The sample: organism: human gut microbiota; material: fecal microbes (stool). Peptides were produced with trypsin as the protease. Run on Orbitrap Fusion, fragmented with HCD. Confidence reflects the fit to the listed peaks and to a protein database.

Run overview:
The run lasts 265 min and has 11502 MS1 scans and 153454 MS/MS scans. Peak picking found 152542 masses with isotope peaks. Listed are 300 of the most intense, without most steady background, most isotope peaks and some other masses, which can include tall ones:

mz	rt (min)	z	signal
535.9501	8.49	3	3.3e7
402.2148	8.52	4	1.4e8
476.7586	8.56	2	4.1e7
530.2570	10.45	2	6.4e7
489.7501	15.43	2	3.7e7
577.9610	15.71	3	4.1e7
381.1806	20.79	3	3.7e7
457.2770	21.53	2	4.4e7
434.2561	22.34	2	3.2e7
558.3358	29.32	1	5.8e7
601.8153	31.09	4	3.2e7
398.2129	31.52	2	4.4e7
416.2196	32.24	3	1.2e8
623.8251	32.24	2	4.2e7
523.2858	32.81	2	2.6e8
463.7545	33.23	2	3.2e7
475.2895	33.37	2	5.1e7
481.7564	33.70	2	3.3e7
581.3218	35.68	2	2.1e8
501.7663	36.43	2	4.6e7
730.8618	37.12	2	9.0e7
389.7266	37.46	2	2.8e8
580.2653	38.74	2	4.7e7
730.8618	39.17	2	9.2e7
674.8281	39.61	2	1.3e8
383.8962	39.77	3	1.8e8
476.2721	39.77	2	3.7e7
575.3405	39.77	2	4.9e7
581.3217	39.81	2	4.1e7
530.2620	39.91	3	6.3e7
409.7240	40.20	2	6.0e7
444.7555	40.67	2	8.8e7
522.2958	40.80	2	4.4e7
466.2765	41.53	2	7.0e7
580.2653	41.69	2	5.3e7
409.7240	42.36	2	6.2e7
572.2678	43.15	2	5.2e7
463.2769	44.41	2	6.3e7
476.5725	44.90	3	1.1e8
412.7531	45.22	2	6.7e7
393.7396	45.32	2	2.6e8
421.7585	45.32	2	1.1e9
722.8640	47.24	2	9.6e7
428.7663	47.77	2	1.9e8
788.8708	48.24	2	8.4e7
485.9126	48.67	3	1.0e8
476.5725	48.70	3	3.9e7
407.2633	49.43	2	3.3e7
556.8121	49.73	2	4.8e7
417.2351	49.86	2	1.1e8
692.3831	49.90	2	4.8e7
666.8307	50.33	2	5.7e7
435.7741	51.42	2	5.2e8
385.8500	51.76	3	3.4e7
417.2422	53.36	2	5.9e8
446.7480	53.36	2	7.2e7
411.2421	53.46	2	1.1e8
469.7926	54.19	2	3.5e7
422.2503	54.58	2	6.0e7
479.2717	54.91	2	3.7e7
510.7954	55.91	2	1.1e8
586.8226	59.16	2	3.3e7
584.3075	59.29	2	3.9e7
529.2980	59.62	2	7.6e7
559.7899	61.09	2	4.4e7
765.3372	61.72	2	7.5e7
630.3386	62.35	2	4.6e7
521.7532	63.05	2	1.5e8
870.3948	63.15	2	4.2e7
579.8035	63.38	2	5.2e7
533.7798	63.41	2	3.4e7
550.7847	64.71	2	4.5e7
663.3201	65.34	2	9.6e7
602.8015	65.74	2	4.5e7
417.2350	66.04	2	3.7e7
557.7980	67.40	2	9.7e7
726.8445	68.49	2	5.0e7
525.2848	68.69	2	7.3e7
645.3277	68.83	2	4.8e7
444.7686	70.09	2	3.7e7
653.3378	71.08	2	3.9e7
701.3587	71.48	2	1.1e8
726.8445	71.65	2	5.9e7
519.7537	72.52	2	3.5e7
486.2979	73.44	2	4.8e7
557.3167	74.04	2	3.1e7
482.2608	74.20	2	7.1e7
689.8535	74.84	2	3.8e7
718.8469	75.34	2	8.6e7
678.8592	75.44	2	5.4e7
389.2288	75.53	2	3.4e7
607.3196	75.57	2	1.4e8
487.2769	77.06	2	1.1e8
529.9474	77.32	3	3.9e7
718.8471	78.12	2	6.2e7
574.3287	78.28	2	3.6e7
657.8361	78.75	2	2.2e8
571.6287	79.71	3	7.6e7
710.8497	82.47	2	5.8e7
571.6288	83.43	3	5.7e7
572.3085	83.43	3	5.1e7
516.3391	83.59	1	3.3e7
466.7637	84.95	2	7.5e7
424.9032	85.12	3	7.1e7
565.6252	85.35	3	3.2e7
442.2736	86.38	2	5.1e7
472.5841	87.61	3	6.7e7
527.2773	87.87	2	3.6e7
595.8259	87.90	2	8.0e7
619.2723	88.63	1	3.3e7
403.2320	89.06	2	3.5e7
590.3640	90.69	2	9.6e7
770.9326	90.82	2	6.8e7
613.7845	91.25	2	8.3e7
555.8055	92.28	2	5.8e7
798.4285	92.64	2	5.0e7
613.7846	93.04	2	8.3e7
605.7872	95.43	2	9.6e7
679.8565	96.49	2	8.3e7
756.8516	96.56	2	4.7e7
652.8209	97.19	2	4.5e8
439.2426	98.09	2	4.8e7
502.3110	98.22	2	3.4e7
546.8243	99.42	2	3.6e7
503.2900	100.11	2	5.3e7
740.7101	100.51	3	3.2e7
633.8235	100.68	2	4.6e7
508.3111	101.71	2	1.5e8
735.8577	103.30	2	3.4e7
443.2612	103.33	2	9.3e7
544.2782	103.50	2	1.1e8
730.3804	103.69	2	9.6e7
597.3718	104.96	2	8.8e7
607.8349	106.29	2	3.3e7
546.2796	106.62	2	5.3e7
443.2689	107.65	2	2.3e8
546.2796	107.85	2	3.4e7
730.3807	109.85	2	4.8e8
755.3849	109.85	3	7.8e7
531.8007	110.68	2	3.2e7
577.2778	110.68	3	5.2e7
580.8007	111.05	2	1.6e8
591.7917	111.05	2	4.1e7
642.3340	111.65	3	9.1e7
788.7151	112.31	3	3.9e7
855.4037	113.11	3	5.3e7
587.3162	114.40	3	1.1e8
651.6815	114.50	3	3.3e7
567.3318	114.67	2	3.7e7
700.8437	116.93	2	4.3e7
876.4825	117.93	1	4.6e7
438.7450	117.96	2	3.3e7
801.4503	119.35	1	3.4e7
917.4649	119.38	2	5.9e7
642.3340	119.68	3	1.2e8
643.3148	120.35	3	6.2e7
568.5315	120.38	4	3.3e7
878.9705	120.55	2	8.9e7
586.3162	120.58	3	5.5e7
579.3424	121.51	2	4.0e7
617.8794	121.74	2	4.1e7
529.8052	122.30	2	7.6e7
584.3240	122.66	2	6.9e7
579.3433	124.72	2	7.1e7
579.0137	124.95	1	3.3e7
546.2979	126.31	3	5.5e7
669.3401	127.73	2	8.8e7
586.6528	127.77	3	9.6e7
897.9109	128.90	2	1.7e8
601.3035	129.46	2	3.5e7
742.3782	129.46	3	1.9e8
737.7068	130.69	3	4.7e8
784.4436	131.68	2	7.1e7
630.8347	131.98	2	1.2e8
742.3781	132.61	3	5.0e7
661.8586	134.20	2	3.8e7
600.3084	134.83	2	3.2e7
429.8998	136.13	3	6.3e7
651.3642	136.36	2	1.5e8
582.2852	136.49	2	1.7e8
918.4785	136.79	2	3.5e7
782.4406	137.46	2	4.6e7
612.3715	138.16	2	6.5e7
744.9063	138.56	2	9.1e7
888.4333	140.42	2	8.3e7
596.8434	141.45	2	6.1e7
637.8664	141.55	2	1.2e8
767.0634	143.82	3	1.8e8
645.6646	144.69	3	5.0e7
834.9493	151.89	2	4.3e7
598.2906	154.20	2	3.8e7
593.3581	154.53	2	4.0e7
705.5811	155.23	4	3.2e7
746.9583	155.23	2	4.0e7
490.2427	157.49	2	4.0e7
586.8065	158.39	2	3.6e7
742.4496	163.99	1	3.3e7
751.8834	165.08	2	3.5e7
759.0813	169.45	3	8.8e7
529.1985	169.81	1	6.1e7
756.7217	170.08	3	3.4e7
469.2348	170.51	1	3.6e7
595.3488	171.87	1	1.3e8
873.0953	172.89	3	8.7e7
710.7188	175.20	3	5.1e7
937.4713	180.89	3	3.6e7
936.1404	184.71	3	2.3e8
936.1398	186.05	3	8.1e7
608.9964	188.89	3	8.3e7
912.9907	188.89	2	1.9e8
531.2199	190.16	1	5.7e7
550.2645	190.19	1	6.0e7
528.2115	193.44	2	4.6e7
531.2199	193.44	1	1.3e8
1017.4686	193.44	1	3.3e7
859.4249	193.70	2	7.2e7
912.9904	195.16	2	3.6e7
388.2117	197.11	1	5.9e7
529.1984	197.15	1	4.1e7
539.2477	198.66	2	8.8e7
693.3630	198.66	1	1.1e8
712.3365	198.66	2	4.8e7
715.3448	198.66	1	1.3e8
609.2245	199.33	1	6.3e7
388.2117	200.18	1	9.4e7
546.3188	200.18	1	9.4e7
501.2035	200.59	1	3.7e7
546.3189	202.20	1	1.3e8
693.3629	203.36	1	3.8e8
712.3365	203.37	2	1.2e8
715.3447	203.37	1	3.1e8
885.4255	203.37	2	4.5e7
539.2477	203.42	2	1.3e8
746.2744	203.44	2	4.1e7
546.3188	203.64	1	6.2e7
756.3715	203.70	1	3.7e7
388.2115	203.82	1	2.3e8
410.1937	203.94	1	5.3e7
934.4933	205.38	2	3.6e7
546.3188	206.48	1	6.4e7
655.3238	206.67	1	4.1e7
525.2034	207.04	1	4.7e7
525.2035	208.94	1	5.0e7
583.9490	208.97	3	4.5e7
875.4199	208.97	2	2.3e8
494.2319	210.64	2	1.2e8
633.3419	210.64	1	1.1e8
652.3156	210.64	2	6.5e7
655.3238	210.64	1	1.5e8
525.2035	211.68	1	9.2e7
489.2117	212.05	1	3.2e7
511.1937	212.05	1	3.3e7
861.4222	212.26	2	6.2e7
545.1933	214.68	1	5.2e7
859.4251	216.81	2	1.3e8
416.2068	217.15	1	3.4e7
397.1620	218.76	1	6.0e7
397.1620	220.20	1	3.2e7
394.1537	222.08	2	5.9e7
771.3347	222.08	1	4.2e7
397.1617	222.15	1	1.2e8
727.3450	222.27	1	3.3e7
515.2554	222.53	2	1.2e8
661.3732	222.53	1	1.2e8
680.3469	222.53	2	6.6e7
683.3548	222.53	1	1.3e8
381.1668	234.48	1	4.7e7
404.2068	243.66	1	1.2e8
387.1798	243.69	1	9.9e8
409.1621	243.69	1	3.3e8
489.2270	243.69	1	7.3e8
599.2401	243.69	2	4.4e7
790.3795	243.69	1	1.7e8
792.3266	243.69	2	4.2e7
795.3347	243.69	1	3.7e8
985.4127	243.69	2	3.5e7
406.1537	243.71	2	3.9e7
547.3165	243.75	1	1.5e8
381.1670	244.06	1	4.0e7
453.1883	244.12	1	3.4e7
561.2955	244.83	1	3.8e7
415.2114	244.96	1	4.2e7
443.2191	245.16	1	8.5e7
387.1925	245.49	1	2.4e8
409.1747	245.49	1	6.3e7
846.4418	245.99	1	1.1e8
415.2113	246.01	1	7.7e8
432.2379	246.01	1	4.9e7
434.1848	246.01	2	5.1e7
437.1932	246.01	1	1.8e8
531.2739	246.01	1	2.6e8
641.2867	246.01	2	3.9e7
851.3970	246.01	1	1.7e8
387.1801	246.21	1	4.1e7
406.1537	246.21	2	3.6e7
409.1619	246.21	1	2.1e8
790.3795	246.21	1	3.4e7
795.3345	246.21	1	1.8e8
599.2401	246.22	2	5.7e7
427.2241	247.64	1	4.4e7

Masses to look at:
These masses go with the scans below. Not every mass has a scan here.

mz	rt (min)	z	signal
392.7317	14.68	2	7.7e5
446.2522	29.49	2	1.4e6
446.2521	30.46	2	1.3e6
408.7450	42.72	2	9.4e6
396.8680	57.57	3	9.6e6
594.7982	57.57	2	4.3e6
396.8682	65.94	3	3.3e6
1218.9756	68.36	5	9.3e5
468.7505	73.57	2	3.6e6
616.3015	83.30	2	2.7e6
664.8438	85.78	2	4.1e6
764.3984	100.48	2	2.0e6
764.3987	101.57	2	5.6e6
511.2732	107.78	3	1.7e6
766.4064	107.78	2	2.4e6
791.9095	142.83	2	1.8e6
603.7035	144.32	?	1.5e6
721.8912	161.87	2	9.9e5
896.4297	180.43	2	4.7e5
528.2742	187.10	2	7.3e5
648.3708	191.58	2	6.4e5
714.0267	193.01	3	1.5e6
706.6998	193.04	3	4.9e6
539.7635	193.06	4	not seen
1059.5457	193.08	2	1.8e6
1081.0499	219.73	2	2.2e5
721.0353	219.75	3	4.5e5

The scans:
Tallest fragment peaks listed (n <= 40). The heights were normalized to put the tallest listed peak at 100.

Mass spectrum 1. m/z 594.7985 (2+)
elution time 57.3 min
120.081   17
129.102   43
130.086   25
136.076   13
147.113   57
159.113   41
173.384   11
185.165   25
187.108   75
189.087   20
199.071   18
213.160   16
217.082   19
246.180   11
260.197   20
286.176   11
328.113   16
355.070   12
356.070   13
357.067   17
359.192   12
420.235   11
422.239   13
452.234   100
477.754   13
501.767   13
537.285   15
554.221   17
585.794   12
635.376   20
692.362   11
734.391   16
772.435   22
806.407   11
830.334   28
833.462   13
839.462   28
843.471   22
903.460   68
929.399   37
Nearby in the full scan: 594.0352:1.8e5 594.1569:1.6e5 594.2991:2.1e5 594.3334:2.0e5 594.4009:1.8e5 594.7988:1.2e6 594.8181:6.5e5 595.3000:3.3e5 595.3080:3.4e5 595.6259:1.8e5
Sequence: DTEAHFEVLK - 0.99
Peak labels:
120.081: imm. F
129.102: y1-H2O
130.086: y1-NH3
147.113: y1
185.165: internal-VL-CO
189.087: a2
199.071: b2-H2O
213.160: internal-VL
217.082: b2
260.197: y2
328.113: b3-H2O
422.239: y7(2+)
477.754: y8-H2O(2+)
537.285: y9(2+)
554.221: b5
585.794: precursor-H2O(2+)
635.376: y5
772.435: y6
830.334: b7
843.471: y7
929.399: b8

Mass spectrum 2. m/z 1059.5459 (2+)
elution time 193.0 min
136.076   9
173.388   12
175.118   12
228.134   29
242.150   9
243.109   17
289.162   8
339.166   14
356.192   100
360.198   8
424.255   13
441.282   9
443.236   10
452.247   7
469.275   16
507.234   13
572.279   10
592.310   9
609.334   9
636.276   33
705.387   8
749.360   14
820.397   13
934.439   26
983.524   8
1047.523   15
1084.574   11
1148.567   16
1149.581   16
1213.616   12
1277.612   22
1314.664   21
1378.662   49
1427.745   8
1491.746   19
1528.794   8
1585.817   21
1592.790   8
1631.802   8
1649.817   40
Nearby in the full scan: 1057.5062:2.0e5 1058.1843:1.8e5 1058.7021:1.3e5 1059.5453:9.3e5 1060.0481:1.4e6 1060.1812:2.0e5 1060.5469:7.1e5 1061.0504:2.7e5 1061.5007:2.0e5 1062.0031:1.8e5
Sequence: LNQIGTLTETLNAIEM(+15.99)ANR - 0.99
Peak labels:
175.118: y1
228.134: b2
242.150: internal-QI
243.109: internal-NQ
289.162: y2
339.166: b3-NH3
356.192: b3
360.198: y3
441.282: a4
443.236: y4-CH4SO
452.247: b4-NH3
469.275: b4
507.234: y4
572.279: y5-CH4SO
609.334: b6-H2O
636.276: y5
749.360: y6
820.397: y7
934.439: y8
983.524: y9-CH4SO
1047.523: y9
1084.574: y10-CH4SO
1148.567: y10
1213.616: y11-CH4SO
1277.612: y11
1314.664: y12-CH4SO
1378.662: y12
1427.745: y13-CH4SO
1491.746: y13
1528.794: y14-CH4SO
1585.817: y15-CH4SO
1592.790: y14
1631.802: y15-H2O
1649.817: y15

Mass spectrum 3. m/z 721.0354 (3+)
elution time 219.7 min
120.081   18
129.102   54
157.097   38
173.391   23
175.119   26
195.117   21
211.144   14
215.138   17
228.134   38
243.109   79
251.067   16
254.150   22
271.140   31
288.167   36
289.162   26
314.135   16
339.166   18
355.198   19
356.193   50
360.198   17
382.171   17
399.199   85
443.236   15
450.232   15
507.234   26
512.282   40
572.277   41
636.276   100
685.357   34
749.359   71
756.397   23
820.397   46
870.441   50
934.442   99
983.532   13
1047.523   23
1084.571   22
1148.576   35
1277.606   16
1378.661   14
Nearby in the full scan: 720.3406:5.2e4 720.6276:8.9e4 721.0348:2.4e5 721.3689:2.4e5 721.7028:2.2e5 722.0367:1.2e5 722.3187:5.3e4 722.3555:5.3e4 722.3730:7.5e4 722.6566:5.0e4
Relative to scan 2, the neutral mass is about 43.01 Da heavier. Shared peaks include scan 2's y5, y6, y7, y8, y9, y10, y11 and y12. Moved by the same mass: scan 2's b2 to 271.140, b3 to 399.199, b4 to 512.282.
Sequence: (+43.01)-LNQIGTLTETLNAIEM(+15.99)ANR - 0.85; else anything else - 0.15
Peak labels:
129.102: a1
157.097: b1
175.119: y1
215.138: internal-TL
228.134: internal-LN
243.109: internal-NQ
271.140: b2
289.162: y2
356.193: internal-NQI
360.198: y3
382.171: b3-NH3
399.199: b3
443.236: y4-CH4SO
507.234: y4
512.282: b4
572.277: y5-CH4SO
636.276: y5
685.357: y6-CH4SO
749.359: y6
756.397: y7-CH4SO
820.397: y7
870.441: y8-CH4SO
934.442: y8
983.532: y9-CH4SO
1047.523: y9
1084.571: y10-CH4SO
1148.576: y10
1277.606: y11
1378.661: y12

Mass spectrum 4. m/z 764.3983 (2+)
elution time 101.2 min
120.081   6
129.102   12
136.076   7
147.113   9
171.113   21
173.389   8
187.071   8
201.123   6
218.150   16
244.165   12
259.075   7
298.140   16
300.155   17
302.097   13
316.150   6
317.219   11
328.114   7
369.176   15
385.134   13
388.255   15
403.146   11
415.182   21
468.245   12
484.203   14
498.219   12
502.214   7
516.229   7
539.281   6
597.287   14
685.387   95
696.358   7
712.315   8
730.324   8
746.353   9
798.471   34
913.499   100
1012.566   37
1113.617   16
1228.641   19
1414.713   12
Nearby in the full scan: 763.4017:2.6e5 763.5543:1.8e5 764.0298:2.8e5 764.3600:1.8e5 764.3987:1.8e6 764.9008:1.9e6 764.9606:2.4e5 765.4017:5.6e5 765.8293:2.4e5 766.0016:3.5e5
Sequence: IGEDTVDLPAEAVAK - 0.99
Peak labels:
129.102: y1-H2O
147.113: y1
171.113: b2
187.071: internal-GE
201.123: y2-NH3
218.150: y2
298.140: internal-PAE
300.155: b3
302.097: internal-GED
316.150: internal-DTV
317.219: y3
369.176: internal-PAEA
388.255: y4
403.146: internal-GEDT
415.182: b4
468.245: internal-PAEAV
498.219: b5-H2O
516.229: b5
539.281: internal-PAEAVA
597.287: b6-H2O
685.387: y7
712.315: b7-H2O
730.324: b7
798.471: y8
913.499: y9
1012.566: y10
1113.617: y11
1228.641: y12
1414.713: y14

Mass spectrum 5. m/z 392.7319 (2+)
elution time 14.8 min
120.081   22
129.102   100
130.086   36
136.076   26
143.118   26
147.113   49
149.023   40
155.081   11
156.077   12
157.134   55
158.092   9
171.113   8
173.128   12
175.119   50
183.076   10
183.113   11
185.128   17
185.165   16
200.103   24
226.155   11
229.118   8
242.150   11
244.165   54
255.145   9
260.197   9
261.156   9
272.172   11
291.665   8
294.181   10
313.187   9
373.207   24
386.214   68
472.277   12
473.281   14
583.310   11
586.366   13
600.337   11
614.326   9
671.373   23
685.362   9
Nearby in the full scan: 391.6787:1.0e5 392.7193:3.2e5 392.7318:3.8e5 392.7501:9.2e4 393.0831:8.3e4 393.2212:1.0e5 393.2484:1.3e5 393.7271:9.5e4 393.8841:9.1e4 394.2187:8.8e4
Sequence: unassigned

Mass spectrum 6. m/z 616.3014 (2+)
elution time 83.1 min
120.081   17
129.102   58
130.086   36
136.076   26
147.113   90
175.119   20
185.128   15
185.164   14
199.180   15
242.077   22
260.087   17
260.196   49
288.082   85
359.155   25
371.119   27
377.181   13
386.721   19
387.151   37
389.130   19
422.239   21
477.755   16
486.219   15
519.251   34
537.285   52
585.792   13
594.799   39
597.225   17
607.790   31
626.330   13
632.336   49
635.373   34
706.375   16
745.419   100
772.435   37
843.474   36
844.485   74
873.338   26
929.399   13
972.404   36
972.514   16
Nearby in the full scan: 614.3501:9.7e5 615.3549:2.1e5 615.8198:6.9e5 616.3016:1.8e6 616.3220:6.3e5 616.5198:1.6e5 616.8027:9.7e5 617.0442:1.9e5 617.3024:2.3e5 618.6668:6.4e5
Against scan 1, the neutral mass is about 43.01 Da heavier. Recurring here: that scan's y1, y2, y5, y6, y7, y7(2+) and y9(2+). Moved by the same mass: scan 1's b2 to 260.087, b5 to 597.225, b7 to 873.338, b8 to 972.404.
Sequence: (+43.01)-DTEAHFEVLK - 0.80; else anything else - 0.20
Peak labels:
120.081: imm. F
129.102: y1-H2O
130.086: y1-NH3
147.113: y1
242.077: b2-H2O
260.087: b2
260.196: y2
371.119: b3-H2O
386.721: y6(2+)
389.130: b3
422.239: y7(2+)
477.755: y8-H2O(2+)
537.285: y9(2+)
597.225: b5
607.790: precursor-NH3(2+)
635.373: y5
772.435: y6
843.474: y7
873.338: b7
972.404: b8
972.514: y8

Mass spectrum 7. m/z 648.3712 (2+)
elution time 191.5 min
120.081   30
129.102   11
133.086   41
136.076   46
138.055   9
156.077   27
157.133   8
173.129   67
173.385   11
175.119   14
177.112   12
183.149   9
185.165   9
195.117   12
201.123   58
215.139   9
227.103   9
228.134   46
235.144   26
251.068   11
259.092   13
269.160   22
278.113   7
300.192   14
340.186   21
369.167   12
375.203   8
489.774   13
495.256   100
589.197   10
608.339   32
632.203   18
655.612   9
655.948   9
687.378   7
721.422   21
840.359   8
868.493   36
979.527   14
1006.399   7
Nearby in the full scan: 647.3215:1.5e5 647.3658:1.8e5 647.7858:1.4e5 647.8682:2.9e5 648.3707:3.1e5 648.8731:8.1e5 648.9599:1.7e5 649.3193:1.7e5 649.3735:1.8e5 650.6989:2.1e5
Sequence: SIVQFILPELH - 0.99
Peak labels:
120.081: imm. F
156.077: y1
173.129: a2
201.123: b2
227.103: internal-PE
228.134: internal-VQ
269.160: y2
300.192: b3
340.186: internal-LPE
375.203: internal-VQF
489.774: y8-H2O(2+)
495.256: y4
608.339: y5
721.422: y6
868.493: y7
979.527: y8-NH3

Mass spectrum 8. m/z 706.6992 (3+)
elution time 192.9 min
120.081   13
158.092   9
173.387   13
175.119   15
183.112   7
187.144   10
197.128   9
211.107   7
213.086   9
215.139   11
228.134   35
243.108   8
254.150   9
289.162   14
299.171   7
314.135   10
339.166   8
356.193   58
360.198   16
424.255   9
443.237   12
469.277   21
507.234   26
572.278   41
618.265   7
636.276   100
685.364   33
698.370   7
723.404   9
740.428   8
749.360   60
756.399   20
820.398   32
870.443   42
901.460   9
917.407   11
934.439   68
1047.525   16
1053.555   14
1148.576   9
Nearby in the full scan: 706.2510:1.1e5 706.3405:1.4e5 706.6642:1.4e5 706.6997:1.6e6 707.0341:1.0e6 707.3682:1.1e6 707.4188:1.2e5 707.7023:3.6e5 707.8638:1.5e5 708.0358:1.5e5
The same neutral mass as scan 2, in a different charge state and at about the same time. Recurring here: scan 2's y3, y4, y5, y6, y7, y8, y9 and y10.
Sequence: LNQIGTLTETLNAIEM(+15.99)ANR - 0.99
Peak labels:
158.092: y1-NH3
175.119: y1
187.144: internal-TL-CO
197.128: internal-TL-H2O
211.107: b2-NH3
215.139: internal-TL
228.134: b2
243.108: internal-NQ
289.162: y2
299.171: internal-QIG
339.166: b3-NH3
356.193: b3
360.198: y3
443.237: y4-CH4SO
469.277: b4
507.234: y4
572.278: y5-CH4SO
618.265: y5-H2O
636.276: y5
685.364: y6-CH4SO
723.404: b7-NH3
740.428: b7
749.360: y6
756.399: y7-CH4SO
820.398: y7
870.443: y8-CH4SO
917.407: y8-NH3
934.439: y8
1047.525: y9
1053.555: b10-H2O
1148.576: y10

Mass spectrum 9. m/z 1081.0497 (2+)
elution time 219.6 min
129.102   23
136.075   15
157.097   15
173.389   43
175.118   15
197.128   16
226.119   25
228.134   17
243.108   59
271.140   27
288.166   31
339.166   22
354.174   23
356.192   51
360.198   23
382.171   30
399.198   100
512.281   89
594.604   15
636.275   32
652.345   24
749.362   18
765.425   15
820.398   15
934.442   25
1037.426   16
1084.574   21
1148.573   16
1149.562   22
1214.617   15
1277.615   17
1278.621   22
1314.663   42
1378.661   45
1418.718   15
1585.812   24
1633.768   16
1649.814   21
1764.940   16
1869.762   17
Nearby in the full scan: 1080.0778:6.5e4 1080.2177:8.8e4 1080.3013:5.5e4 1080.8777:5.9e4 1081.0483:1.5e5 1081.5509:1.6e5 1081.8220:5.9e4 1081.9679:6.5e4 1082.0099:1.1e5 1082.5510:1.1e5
The same neutral mass as scan 3, at another charge and at about the same time. Recurring here: scan 3's y3, y5, y6, y7, y8, y10, y11 and y12.
Sequence: (+43.01)-LNQIGTLTETLNAIEM(+15.99)ANR - 0.90
Peak labels:
129.102: a1
157.097: b1
175.118: y1
228.134: internal-LN
243.108: internal-NQ
271.140: b2
356.192: internal-NQI
360.198: y3
382.171: b3-NH3
399.198: b3
512.281: b4
636.275: y5
652.345: b6-H2O
749.362: y6
765.425: b7-H2O
820.398: y7
934.442: y8
1084.574: y10-CH4SO
1148.573: y10
1277.615: y11
1278.621: y11 iso1
1314.663: y12-CH4SO
1378.661: y12
1585.812: y15-CH4SO
1649.814: y15

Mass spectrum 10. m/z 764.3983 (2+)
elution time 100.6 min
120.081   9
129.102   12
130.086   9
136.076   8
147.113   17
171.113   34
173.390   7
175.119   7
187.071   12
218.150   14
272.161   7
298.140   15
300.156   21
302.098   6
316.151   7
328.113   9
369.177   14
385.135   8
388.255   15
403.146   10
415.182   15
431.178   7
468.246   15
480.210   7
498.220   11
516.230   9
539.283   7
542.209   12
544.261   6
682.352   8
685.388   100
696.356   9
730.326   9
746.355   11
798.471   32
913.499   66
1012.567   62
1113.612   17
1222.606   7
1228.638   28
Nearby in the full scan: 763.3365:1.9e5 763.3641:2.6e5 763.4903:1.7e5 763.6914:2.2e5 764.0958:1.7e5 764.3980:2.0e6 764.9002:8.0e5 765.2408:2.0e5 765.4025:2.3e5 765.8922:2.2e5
The same precursor as scan 4. The peaks in common include scan 4's y2, y4, y7, y8, y9, y10, y11 and y12.
Sequence: IGEDTVDLPAEAVAK - 0.99
Peak labels:
129.102: y1-H2O
130.086: y1-NH3
147.113: y1
171.113: b2
187.071: internal-GE
218.150: y2
272.161: a3
298.140: internal-PAE
300.156: b3
302.098: internal-GED
316.151: internal-DTV
369.177: internal-PAEA
388.255: y4
403.146: internal-GEDT
415.182: b4
431.178: internal-DTVD
468.246: internal-PAEAV
498.220: b5-H2O
516.230: b5
539.283: internal-PAEAVA
685.388: y7
730.326: b7
798.471: y8
913.499: y9
1012.567: y10
1113.612: y11
1228.638: y12

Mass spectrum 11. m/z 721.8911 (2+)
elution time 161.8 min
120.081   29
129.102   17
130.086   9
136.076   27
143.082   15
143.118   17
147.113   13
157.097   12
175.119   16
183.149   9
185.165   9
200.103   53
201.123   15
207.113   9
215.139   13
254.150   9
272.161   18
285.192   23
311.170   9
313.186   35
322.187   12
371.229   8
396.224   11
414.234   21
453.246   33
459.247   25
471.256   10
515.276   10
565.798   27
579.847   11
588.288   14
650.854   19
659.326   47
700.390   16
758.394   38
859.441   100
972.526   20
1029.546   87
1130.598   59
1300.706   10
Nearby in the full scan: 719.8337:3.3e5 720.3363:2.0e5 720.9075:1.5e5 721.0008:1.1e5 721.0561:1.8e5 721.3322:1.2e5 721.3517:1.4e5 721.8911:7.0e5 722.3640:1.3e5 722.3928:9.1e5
Sequence: (+43.01)-VGLTGLTVAEHFR - 0.90
Peak labels:
120.081: imm. F
143.082: b1
175.119: y1
200.103: b2
201.123: internal-TV
215.139: internal-LT
254.150: internal-GLT-H2O
272.161: internal-GLT
285.192: a3
313.186: b3
322.187: y2
371.229: internal-GLTV
396.224: b4-H2O
414.234: b4
453.246: b5-H2O
459.247: y3
471.256: b5
515.276: y9(2+)
565.798: y10(2+)
588.288: y4
650.854: y12(2+)
659.326: y5
758.394: y6
859.441: y7
972.526: y8
1029.546: y9
1130.598: y10
1300.706: y12

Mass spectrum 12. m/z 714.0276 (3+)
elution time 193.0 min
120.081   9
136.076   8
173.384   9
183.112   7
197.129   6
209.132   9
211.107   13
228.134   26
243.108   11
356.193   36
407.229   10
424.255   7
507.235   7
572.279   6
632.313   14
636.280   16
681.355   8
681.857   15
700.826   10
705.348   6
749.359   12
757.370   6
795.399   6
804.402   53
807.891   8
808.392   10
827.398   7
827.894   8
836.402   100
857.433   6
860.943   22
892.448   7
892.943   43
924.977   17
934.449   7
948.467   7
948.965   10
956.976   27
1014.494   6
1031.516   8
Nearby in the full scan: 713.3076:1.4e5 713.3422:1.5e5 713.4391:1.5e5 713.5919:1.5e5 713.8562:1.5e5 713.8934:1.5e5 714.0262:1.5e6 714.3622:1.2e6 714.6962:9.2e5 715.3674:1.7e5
Compared with scan 2, the neutral mass is about 21.98 Da heavier. Recurring here: that scan's b2, b3, y4, y5, y6 and y8.
Sequence: LNQIGTLTETLNAIEM(+15.99)ANR with a sodium ion in place of a proton (+21.982 Da); the site is not settled - 0.90
Peak labels:
211.107: b2-NH3
228.134: b2
243.108: internal-NQ
356.193: b3
507.235: y4
572.279: y5-CH4SO
636.280: y5
700.826: y12(2+)
749.359: y6
757.370: y13(2+)
804.402: y15-CH4SO(2+)
807.891: y14(2+)
808.392: y14(2+) iso1
827.398: y15-H2O(2+)
827.894: y15-NH3(2+)
836.402: y15(2+)
860.943: y16-CH4SO(2+)
892.943: y16(2+)
924.977: y17-CH4SO(2+)
934.449: y8
948.467: y17-NH3(2+)
948.965: y17-NH3(2+) iso1
956.976: y17(2+)

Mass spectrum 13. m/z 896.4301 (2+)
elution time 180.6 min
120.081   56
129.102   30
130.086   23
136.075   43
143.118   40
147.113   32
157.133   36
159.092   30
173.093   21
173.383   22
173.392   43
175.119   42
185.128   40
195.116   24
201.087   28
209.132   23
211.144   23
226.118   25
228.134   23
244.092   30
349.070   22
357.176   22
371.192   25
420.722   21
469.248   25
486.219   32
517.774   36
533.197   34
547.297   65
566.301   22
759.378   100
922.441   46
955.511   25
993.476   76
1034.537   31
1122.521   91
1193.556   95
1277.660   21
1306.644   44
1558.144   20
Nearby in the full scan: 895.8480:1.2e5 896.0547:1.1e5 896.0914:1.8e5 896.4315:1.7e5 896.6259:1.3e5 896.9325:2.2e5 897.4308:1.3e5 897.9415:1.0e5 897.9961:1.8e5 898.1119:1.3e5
Sequence: no peptide assigned

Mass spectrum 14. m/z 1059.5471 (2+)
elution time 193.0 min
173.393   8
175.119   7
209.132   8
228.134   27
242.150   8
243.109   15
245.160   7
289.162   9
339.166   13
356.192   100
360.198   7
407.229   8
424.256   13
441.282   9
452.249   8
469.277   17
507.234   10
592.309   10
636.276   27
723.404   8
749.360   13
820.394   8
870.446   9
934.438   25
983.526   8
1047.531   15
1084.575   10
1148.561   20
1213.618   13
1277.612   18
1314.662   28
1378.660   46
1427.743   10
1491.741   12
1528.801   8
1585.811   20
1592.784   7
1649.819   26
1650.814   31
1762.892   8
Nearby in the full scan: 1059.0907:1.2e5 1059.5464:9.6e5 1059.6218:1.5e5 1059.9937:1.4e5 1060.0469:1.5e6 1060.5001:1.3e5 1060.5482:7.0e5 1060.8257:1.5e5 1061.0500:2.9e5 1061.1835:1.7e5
Same precursor as scan 2 and at about the same time. Shared peaks include that scan's y8, y9, y10, y11, y12, y13, y14 and y15.
Sequence: LNQIGTLTETLNAIEM(+15.99)ANR - 0.99
Peak labels:
175.119: y1
228.134: b2
242.150: internal-QI
243.109: internal-NQ
289.162: y2
339.166: b3-NH3
356.192: b3
360.198: y3
441.282: a4
452.249: b4-NH3
469.277: b4
507.234: y4
636.276: y5
723.404: b7-NH3
749.360: y6
820.394: y7
870.446: y8-CH4SO
934.438: y8
983.526: y9-CH4SO
1047.531: y9
1084.575: y10-CH4SO
1148.561: y10
1213.618: y11-CH4SO
1277.612: y11
1314.662: y12-CH4SO
1378.660: y12
1427.743: y13-CH4SO
1491.741: y13
1528.801: y14-CH4SO
1585.811: y15-CH4SO
1592.784: y14
1649.819: y15
1650.814: y15 iso1
1762.892: y16

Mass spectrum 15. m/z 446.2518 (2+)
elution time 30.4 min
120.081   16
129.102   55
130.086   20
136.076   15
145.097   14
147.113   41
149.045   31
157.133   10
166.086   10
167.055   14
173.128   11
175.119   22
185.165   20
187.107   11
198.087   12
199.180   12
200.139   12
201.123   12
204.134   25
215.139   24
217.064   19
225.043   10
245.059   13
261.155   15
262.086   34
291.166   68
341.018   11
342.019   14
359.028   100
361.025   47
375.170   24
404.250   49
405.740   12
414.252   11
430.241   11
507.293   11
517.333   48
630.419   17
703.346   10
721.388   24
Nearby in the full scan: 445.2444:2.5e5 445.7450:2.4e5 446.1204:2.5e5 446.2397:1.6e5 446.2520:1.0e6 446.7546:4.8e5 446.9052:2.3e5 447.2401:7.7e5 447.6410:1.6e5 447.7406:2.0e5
Sequence: M(+15.99)NIIISGK - 0.99
Peak labels:
129.102: y1-H2O
130.086: y1-NH3
147.113: y1
187.107: y2-NH3
198.087: b2-CH4SO
204.134: y2
245.059: b2-NH3
262.086: b2
291.166: y3
375.170: b3
404.250: y4
414.252: precursor-CH4SO(2+)
517.333: y5
630.419: y6

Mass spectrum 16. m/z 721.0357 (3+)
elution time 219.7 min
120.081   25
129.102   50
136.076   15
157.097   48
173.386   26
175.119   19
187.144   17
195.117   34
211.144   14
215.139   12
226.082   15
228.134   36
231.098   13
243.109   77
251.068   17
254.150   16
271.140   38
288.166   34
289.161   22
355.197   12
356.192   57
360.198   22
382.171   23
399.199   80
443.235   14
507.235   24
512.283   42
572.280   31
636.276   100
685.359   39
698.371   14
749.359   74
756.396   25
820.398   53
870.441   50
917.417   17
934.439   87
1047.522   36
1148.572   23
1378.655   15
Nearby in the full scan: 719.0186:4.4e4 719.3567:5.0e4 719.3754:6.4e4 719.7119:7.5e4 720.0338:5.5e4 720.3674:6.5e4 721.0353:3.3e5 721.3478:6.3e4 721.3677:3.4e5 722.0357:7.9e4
Same neutral mass as scan 9, at another charge and at about the same time. The peaks in common include scan 9's y1, y3, y5, y6, y7, y8, y10 and y12.
Sequence: (+43.01)-LNQIGTLTETLNAIEM(+15.99)ANR - 0.90
Peak labels:
129.102: a1
157.097: b1
175.119: y1
187.144: internal-TL-CO
215.139: internal-TL
228.134: internal-LN
231.098: internal-TE
243.109: internal-NQ
271.140: b2
289.161: y2
356.192: internal-NQI
360.198: y3
382.171: b3-NH3
399.199: b3
443.235: y4-CH4SO
507.235: y4
512.283: b4
572.280: y5-CH4SO
636.276: y5
685.359: y6-CH4SO
749.359: y6
756.396: y7-CH4SO
820.398: y7
870.441: y8-CH4SO
917.417: y8-NH3
934.439: y8
1047.522: y9
1148.572: y10
1378.655: y12

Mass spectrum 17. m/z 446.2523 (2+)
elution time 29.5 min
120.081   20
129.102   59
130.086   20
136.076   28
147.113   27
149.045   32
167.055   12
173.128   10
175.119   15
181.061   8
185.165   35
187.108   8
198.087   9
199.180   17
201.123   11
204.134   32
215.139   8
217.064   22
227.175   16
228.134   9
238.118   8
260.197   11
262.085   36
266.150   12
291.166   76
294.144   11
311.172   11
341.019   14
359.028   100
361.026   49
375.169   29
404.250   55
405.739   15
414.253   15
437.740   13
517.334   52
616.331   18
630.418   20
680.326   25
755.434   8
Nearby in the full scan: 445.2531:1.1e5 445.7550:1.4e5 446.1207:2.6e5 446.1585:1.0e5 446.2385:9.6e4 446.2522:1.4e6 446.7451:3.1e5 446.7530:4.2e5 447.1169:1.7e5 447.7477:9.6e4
The same precursor as scan 15. Recurring here: that scan's b2, b3, y1, y2, y3, y4, y5 and y6.
Sequence: M(+15.99)NIIISGK - 0.99
Peak labels:
129.102: y1-H2O
130.086: y1-NH3
147.113: y1
187.108: y2-NH3
198.087: b2-CH4SO
204.134: y2
262.085: b2
291.166: y3
311.172: b3-CH4SO
375.169: b3
404.250: y4
414.253: precursor-CH4SO(2+)
437.740: precursor-NH3(2+)
517.334: y5
630.418: y6

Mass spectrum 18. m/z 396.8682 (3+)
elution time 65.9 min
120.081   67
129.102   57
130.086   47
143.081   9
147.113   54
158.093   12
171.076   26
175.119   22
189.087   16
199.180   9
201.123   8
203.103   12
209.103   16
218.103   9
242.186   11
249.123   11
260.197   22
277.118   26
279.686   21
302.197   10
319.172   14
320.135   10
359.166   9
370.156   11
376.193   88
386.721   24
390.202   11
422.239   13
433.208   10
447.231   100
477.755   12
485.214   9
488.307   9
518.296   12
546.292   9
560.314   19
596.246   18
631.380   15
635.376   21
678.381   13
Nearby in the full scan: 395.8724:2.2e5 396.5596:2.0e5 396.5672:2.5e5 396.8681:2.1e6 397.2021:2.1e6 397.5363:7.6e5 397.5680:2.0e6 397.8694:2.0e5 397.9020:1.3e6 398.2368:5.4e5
Same neutral mass as scan 1, in a different charge state, but 9 min later. Recurring here: scan 1's y1, y2, y5 and y7(2+).
Sequence: DTEAHFEVLK - 0.99
Peak labels:
120.081: imm. F
129.102: y1-H2O
130.086: y1-NH3
147.113: y1
189.087: a2
242.186: y2-H2O
260.197: y2
386.721: y6(2+)
422.239: y7(2+)
477.755: y8-H2O(2+)
485.214: internal-EAHF
488.307: y4
635.376: y5

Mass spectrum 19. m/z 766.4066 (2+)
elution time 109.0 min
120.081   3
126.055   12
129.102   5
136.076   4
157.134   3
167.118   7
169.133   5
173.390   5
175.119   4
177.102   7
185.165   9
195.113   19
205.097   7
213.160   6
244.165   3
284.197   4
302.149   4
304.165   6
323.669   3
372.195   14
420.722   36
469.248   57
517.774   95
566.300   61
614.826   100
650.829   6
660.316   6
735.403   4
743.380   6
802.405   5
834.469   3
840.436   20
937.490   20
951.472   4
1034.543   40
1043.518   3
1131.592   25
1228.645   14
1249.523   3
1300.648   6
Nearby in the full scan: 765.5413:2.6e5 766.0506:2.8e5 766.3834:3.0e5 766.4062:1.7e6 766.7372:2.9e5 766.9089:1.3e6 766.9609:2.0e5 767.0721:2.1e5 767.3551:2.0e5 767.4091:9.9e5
Sequence: GFVPPPPPPPYGPGR - 0.99
Peak labels:
120.081: imm. F
136.076: imm. Y
167.118: internal-PP-CO
175.119: y1
177.102: a2
195.113: internal-PP
205.097: b2
304.165: b3
372.195: y7(2+)
420.722: y8(2+)
469.248: y9(2+)
517.774: y10(2+)
566.300: y11(2+)
614.826: y12(2+)
743.380: y7
840.436: y8
937.490: y9
1034.543: y10
1131.592: y11
1228.645: y12

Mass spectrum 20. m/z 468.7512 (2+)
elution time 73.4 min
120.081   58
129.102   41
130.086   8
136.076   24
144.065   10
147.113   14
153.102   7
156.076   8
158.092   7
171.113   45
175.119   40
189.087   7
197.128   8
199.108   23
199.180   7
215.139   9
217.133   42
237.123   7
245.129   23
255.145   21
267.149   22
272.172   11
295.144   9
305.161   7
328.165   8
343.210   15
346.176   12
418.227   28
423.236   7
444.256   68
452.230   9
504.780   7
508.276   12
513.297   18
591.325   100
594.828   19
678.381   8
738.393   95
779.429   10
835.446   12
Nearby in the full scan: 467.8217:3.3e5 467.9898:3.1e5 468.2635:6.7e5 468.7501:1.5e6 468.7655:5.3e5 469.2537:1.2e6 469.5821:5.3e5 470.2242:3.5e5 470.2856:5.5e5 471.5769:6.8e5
Sequence: TPFFTAPR - 0.99
Peak labels:
120.081: imm. F
158.092: y1-NH3
171.113: a2
175.119: y1
199.108: b2
217.133: internal-PF-CO
245.129: internal-PF
255.145: y2-NH3
267.149: internal-FF-CO
272.172: y2
295.144: internal-FF
328.165: b3-H2O
343.210: y3
346.176: b3
418.227: y7(2+)
444.256: y4
591.325: y5
738.393: y6
835.446: y7

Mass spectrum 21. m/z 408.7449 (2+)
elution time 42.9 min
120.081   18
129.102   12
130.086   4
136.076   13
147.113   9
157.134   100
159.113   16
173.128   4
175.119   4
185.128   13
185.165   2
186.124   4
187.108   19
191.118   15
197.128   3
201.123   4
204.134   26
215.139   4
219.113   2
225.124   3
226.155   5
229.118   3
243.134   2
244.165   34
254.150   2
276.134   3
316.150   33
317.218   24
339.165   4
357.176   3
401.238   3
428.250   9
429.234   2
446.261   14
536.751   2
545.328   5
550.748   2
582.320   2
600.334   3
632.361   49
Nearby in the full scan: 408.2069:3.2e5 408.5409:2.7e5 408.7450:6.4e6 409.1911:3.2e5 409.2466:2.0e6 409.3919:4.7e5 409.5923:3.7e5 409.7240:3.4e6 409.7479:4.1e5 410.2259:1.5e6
Sequence: AISVEGLK - 0.98
Peak labels:
129.102: y1-H2O
130.086: y1-NH3
147.113: y1
157.134: a2
159.113: internal-SV-CO
173.128: internal-IS-CO
185.128: b2
187.108: internal-SV
201.123: internal-IS
229.118: internal-VE
244.165: a3
254.150: b3-H2O
316.150: internal-SVE
317.218: y3
428.250: y4-H2O
429.234: y4-NH3
446.261: y4
545.328: y5
632.361: y6

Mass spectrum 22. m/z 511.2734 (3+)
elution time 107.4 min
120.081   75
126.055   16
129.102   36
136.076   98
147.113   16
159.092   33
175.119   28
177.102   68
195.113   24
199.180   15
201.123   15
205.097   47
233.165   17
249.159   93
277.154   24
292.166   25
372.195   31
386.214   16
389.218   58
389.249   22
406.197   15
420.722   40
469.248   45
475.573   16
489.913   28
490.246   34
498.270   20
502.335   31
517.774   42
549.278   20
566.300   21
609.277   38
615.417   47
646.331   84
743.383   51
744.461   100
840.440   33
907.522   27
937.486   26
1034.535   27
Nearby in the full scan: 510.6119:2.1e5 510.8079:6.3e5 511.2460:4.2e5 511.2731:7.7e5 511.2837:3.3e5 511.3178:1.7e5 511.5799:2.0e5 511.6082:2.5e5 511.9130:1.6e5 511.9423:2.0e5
The same neutral mass as scan 19, at another charge, but 2 min earlier. The peaks in common include scan 19's y7(2+), y8, y8(2+), y9, y9(2+), y10, y10(2+) and y11(2+).
Sequence: GFVPPPPPPPYGPGR - 0.99
Peak labels:
120.081: imm. F
136.076: imm. Y
175.119: y1
177.102: a2
195.113: internal-PP
205.097: b2
292.166: internal-PPP
372.195: y7(2+)
386.214: y4
389.218: internal-PPPP
420.722: y8(2+)
469.248: y9(2+)
498.270: b5
517.774: y10(2+)
549.278: y5
566.300: y11(2+)
646.331: y6
743.383: y7
840.440: y8
937.486: y9
1034.535: y10

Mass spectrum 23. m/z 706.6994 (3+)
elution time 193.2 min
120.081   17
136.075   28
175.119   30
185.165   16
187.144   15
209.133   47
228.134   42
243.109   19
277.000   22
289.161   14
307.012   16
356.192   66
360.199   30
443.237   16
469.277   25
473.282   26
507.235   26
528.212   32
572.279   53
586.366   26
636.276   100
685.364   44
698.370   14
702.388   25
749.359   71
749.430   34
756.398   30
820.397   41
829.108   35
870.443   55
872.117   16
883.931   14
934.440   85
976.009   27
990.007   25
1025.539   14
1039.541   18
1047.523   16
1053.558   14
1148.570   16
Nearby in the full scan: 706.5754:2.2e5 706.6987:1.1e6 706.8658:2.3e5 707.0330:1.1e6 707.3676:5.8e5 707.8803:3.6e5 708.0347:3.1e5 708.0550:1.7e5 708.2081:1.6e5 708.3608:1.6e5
Same precursor as scan 8 and at about the same time. Recurring here: that scan's y3, y4, y5, y6, y7, y8, y9 and y10.
Sequence: LNQIGTLTETLNAIEM(+15.99)ANR - 0.99
Peak labels:
175.119: y1
228.134: b2
243.109: internal-NQ
289.161: y2
356.192: b3
360.199: y3
443.237: y4-CH4SO
469.277: b4
507.235: y4
572.279: y5-CH4SO
636.276: y5
685.364: y6-CH4SO
749.359: y6
756.398: y7-CH4SO
820.397: y7
870.443: y8-CH4SO
934.440: y8
1047.523: y9
1053.558: b10-H2O
1148.570: y10

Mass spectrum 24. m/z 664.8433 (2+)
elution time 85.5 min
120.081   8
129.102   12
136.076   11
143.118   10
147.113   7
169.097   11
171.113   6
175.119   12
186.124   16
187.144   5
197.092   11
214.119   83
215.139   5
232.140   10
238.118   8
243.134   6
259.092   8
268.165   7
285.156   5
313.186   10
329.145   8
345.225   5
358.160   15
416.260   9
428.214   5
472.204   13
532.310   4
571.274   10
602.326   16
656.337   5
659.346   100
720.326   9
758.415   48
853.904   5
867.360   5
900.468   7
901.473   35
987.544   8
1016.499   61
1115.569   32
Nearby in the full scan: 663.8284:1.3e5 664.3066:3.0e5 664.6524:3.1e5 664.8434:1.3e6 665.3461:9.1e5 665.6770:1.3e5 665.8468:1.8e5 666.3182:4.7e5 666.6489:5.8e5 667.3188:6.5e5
Sequence: NVDELVEGLQGR - 0.85; else anything else - 0.15
Peak labels:
143.118: internal-GL-CO
171.113: internal-GL
175.119: y1
186.124: a2
197.092: b2-NH3
214.119: b2
215.139: internal-EL-CO
232.140: y2
243.134: internal-EL
329.145: b3
358.160: internal-DEL
428.214: internal-EGLQ
571.274: b5
656.337: precursor-NH3(2+)
659.346: y6
758.415: y7
1115.569: y10

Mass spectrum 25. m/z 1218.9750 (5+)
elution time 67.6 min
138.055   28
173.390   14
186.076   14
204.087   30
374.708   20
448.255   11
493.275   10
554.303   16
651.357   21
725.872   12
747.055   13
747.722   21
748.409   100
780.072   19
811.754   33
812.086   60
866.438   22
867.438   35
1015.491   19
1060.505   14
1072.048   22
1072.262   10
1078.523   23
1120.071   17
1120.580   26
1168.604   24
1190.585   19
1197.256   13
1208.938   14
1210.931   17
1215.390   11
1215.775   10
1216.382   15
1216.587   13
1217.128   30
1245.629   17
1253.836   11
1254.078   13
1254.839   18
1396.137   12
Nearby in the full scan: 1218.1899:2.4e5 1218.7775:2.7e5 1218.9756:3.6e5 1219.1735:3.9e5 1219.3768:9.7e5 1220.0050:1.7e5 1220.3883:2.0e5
Sequence: no confident match

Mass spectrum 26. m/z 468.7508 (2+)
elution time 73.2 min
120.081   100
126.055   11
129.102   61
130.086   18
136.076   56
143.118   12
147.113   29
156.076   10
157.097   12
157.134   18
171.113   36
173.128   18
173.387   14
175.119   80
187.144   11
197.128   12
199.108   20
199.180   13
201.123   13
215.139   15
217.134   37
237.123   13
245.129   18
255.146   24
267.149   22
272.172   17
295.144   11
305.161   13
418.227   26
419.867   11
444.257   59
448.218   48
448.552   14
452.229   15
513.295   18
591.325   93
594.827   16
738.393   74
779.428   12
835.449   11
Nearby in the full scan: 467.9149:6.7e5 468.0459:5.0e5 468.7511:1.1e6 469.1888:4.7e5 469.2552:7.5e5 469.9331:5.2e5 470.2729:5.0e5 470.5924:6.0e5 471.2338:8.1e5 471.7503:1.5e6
The same precursor as scan 20 and at about the same time. Recurring here: that scan's b2, y1, y2, y4, y5, y6, y7 and y7(2+).
Sequence: TPFFTAPR - 0.99
Peak labels:
120.081: imm. F
171.113: a2
175.119: y1
199.108: b2
217.134: internal-PF-CO
245.129: internal-PF
255.146: y2-NH3
267.149: internal-FF-CO
272.172: y2
295.144: internal-FF
418.227: y7(2+)
444.257: y4
591.325: y5
738.393: y6
835.449: y7

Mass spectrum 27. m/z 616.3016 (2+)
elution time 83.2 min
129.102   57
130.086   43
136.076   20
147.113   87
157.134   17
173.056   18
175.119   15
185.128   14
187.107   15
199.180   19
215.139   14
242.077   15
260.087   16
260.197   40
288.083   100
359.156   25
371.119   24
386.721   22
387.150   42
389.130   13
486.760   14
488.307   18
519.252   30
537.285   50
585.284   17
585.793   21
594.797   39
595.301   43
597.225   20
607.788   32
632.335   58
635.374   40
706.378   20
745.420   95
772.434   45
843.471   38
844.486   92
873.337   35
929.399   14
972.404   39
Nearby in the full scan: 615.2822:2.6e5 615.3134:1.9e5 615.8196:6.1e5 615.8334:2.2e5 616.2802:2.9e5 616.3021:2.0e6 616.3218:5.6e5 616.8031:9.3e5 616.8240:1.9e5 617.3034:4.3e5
Compared with scan 18, this peptide measures about 43.01 Da heavier. The peaks in common include scan 18's y1, y2, y4, y5 and y6(2+).
Sequence: (+43.01)-DTEAHFEVLK - 0.80; else anything else - 0.20
Peak labels:
129.102: y1-H2O
130.086: y1-NH3
147.113: y1
242.077: b2-H2O
260.087: b2
260.197: y2
371.119: b3-H2O
386.721: y6(2+)
389.130: b3
486.760: y8(2+)
488.307: y4
537.285: y9(2+)
597.225: b5
607.788: precursor-NH3(2+)
635.374: y5
772.434: y6
843.471: y7
873.337: b7
972.404: b8

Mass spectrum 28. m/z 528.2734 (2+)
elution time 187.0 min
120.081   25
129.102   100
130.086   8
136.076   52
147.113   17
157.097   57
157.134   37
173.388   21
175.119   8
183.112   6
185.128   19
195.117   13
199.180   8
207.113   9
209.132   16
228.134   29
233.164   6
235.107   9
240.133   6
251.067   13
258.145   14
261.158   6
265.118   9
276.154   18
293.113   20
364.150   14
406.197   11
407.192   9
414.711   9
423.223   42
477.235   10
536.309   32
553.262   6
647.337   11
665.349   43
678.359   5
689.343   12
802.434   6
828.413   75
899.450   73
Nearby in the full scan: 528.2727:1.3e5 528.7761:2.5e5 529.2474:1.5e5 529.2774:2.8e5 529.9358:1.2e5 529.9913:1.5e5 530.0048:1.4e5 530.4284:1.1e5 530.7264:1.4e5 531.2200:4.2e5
Sequence: (+43.01)-LAYELFEK - 0.90
Peak labels:
120.081: imm. F
129.102: a1
130.086: y1-NH3
136.076: imm. Y
147.113: y1
157.097: b1
207.113: internal-AY-CO
228.134: b2
233.164: internal-LF-CO
235.107: internal-AY
258.145: y2-H2O
261.158: internal-LF
265.118: internal-YE-CO
276.154: y2
293.113: internal-YE
364.150: internal-AYE
406.197: y3-NH3
414.711: y6(2+)
423.223: y3
477.235: internal-AYEL
536.309: y4
553.262: internal-YELF
647.337: y5-H2O
665.349: y5
828.413: y6
899.450: y7

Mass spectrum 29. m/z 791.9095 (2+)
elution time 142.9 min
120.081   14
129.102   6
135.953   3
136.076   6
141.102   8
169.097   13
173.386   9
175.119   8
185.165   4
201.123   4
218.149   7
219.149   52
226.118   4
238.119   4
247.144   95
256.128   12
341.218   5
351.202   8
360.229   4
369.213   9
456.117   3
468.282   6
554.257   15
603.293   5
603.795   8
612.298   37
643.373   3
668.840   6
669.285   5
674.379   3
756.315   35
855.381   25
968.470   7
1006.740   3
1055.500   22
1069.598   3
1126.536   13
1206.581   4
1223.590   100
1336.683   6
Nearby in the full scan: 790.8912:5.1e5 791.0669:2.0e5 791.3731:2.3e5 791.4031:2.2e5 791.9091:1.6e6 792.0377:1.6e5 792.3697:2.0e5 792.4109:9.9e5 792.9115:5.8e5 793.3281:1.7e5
Sequence: VFIPASLVSDSYER - 0.99
Peak labels:
120.081: imm. F
136.076: imm. Y
141.102: internal-PA-CO
169.097: internal-PA
175.119: y1
201.123: internal-SL
219.149: a2
238.119: internal-PAS-H2O
247.144: b2
256.128: internal-PAS
360.229: b3
369.213: internal-IPAS
468.282: internal-PASLV
554.257: y4
603.293: y11-H2O(2+)
612.298: y11(2+)
668.840: y12(2+)
669.285: y5
756.315: y6
855.381: y7
968.470: y8
1055.500: y9
1126.536: y10
1223.590: y11
1336.683: y12

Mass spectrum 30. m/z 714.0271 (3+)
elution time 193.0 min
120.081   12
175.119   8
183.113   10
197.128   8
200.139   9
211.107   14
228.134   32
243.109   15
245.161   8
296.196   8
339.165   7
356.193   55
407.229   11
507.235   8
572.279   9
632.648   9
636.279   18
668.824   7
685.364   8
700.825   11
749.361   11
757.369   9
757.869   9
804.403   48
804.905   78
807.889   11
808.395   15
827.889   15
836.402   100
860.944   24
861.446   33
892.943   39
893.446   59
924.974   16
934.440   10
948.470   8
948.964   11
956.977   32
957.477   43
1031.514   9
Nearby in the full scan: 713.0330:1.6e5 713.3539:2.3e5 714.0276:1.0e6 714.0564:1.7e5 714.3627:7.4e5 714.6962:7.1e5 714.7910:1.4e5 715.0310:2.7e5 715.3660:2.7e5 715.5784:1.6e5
The same precursor as scan 12 and at about the same time. The peaks in common include scan 12's y6, y8, y12(2+), y13(2+), y14(2+), y15(2+), y16(2+) and y17(2+).
Sequence: LNQIGTLTETLNAIEM(+15.99)ANR and a sodium ion in place of a proton (+21.982 Da), position not fixed by the fragments - 0.90
Peak labels:
175.119: y1
200.139: a2
211.107: b2-NH3
228.134: b2
243.109: internal-NQ
339.165: b3-NH3
356.193: b3
507.235: y4
572.279: y5-CH4SO
636.279: y5
668.824: y12-CH4SO(2+)
685.364: y6-CH4SO
700.825: y12(2+)
749.361: y6
757.369: y13(2+)
757.869: y13(2+) iso1
804.403: y15-CH4SO(2+)
804.905: y15-CH4SO(2+) iso1
807.889: y14(2+)
808.395: y14(2+) iso1
827.889: y15-NH3(2+)
836.402: y15(2+)
860.944: y16-CH4SO(2+)
861.446: y16-CH4SO(2+) iso1
892.943: y16(2+)
893.446: y16(2+) iso1
924.974: y17-CH4SO(2+)
934.440: y8
948.470: y17-NH3(2+)
948.964: y17-NH3(2+) iso1
956.977: y17(2+)
957.477: y17(2+) iso1

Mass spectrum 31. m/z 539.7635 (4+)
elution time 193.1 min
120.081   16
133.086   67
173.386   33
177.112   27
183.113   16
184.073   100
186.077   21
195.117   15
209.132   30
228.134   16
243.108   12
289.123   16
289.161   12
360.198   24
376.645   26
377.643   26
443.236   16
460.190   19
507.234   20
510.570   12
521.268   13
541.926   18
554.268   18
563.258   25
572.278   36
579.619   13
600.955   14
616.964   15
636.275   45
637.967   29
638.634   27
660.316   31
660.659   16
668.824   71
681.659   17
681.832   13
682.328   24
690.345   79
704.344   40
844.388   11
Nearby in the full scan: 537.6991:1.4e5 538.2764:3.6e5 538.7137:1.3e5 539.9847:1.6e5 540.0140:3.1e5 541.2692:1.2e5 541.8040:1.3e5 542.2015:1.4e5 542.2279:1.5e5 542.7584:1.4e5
Sequence: LNQIGTLTETLNAIEM(+15.99)ANR, carrying a calcium ion in place of two protons (+37.947 Da) at an undetermined site - 0.40; else anything else - 0.60
Peak labels:
228.134: b2
289.161: y2
360.198: y3
443.236: y4-CH4SO
507.234: y4
572.278: y5-CH4SO
636.275: y5
844.388: y15(2+)

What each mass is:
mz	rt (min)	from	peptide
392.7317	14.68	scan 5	unknown
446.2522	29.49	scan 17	M(+15.99)NIIISGK
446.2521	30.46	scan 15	M(+15.99)NIIISGK
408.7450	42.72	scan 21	AISVEGLK
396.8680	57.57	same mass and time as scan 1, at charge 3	DTEAHFEVLK
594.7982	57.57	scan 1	DTEAHFEVLK
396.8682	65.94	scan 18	DTEAHFEVLK
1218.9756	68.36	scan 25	unknown
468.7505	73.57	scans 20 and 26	TPFFTAPR
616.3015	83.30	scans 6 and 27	(+43.01)-DTEAHFEVLK (uncertain)
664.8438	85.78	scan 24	NVDELVEGLQGR
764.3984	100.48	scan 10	IGEDTVDLPAEAVAK
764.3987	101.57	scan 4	IGEDTVDLPAEAVAK
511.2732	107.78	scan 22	GFVPPPPPPPYGPGR
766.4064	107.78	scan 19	GFVPPPPPPPYGPGR
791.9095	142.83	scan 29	VFIPASLVSDSYER
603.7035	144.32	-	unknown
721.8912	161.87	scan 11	(+43.01)-VGLTGLTVAEHFR
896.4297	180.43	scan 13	unknown
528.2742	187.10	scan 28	(+43.01)-LAYELFEK
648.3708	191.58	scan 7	SIVQFILPELH
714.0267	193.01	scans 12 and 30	LNQIGTLTETLNAIEM(+15.99)ANR, carrying a sodium ion in place of a proton (+21.982 Da) at an undetermined site
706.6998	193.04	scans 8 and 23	LNQIGTLTETLNAIEM(+15.99)ANR
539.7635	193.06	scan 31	LNQIGTLTETLNAIEM(+15.99)ANR + a calcium ion in place of two protons (+37.947 Da) (site open) (only a guess)
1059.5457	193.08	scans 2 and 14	LNQIGTLTETLNAIEM(+15.99)ANR
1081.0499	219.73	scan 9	(+43.01)-LNQIGTLTETLNAIEM(+15.99)ANR
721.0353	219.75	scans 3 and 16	(+43.01)-LNQIGTLTETLNAIEM(+15.99)ANR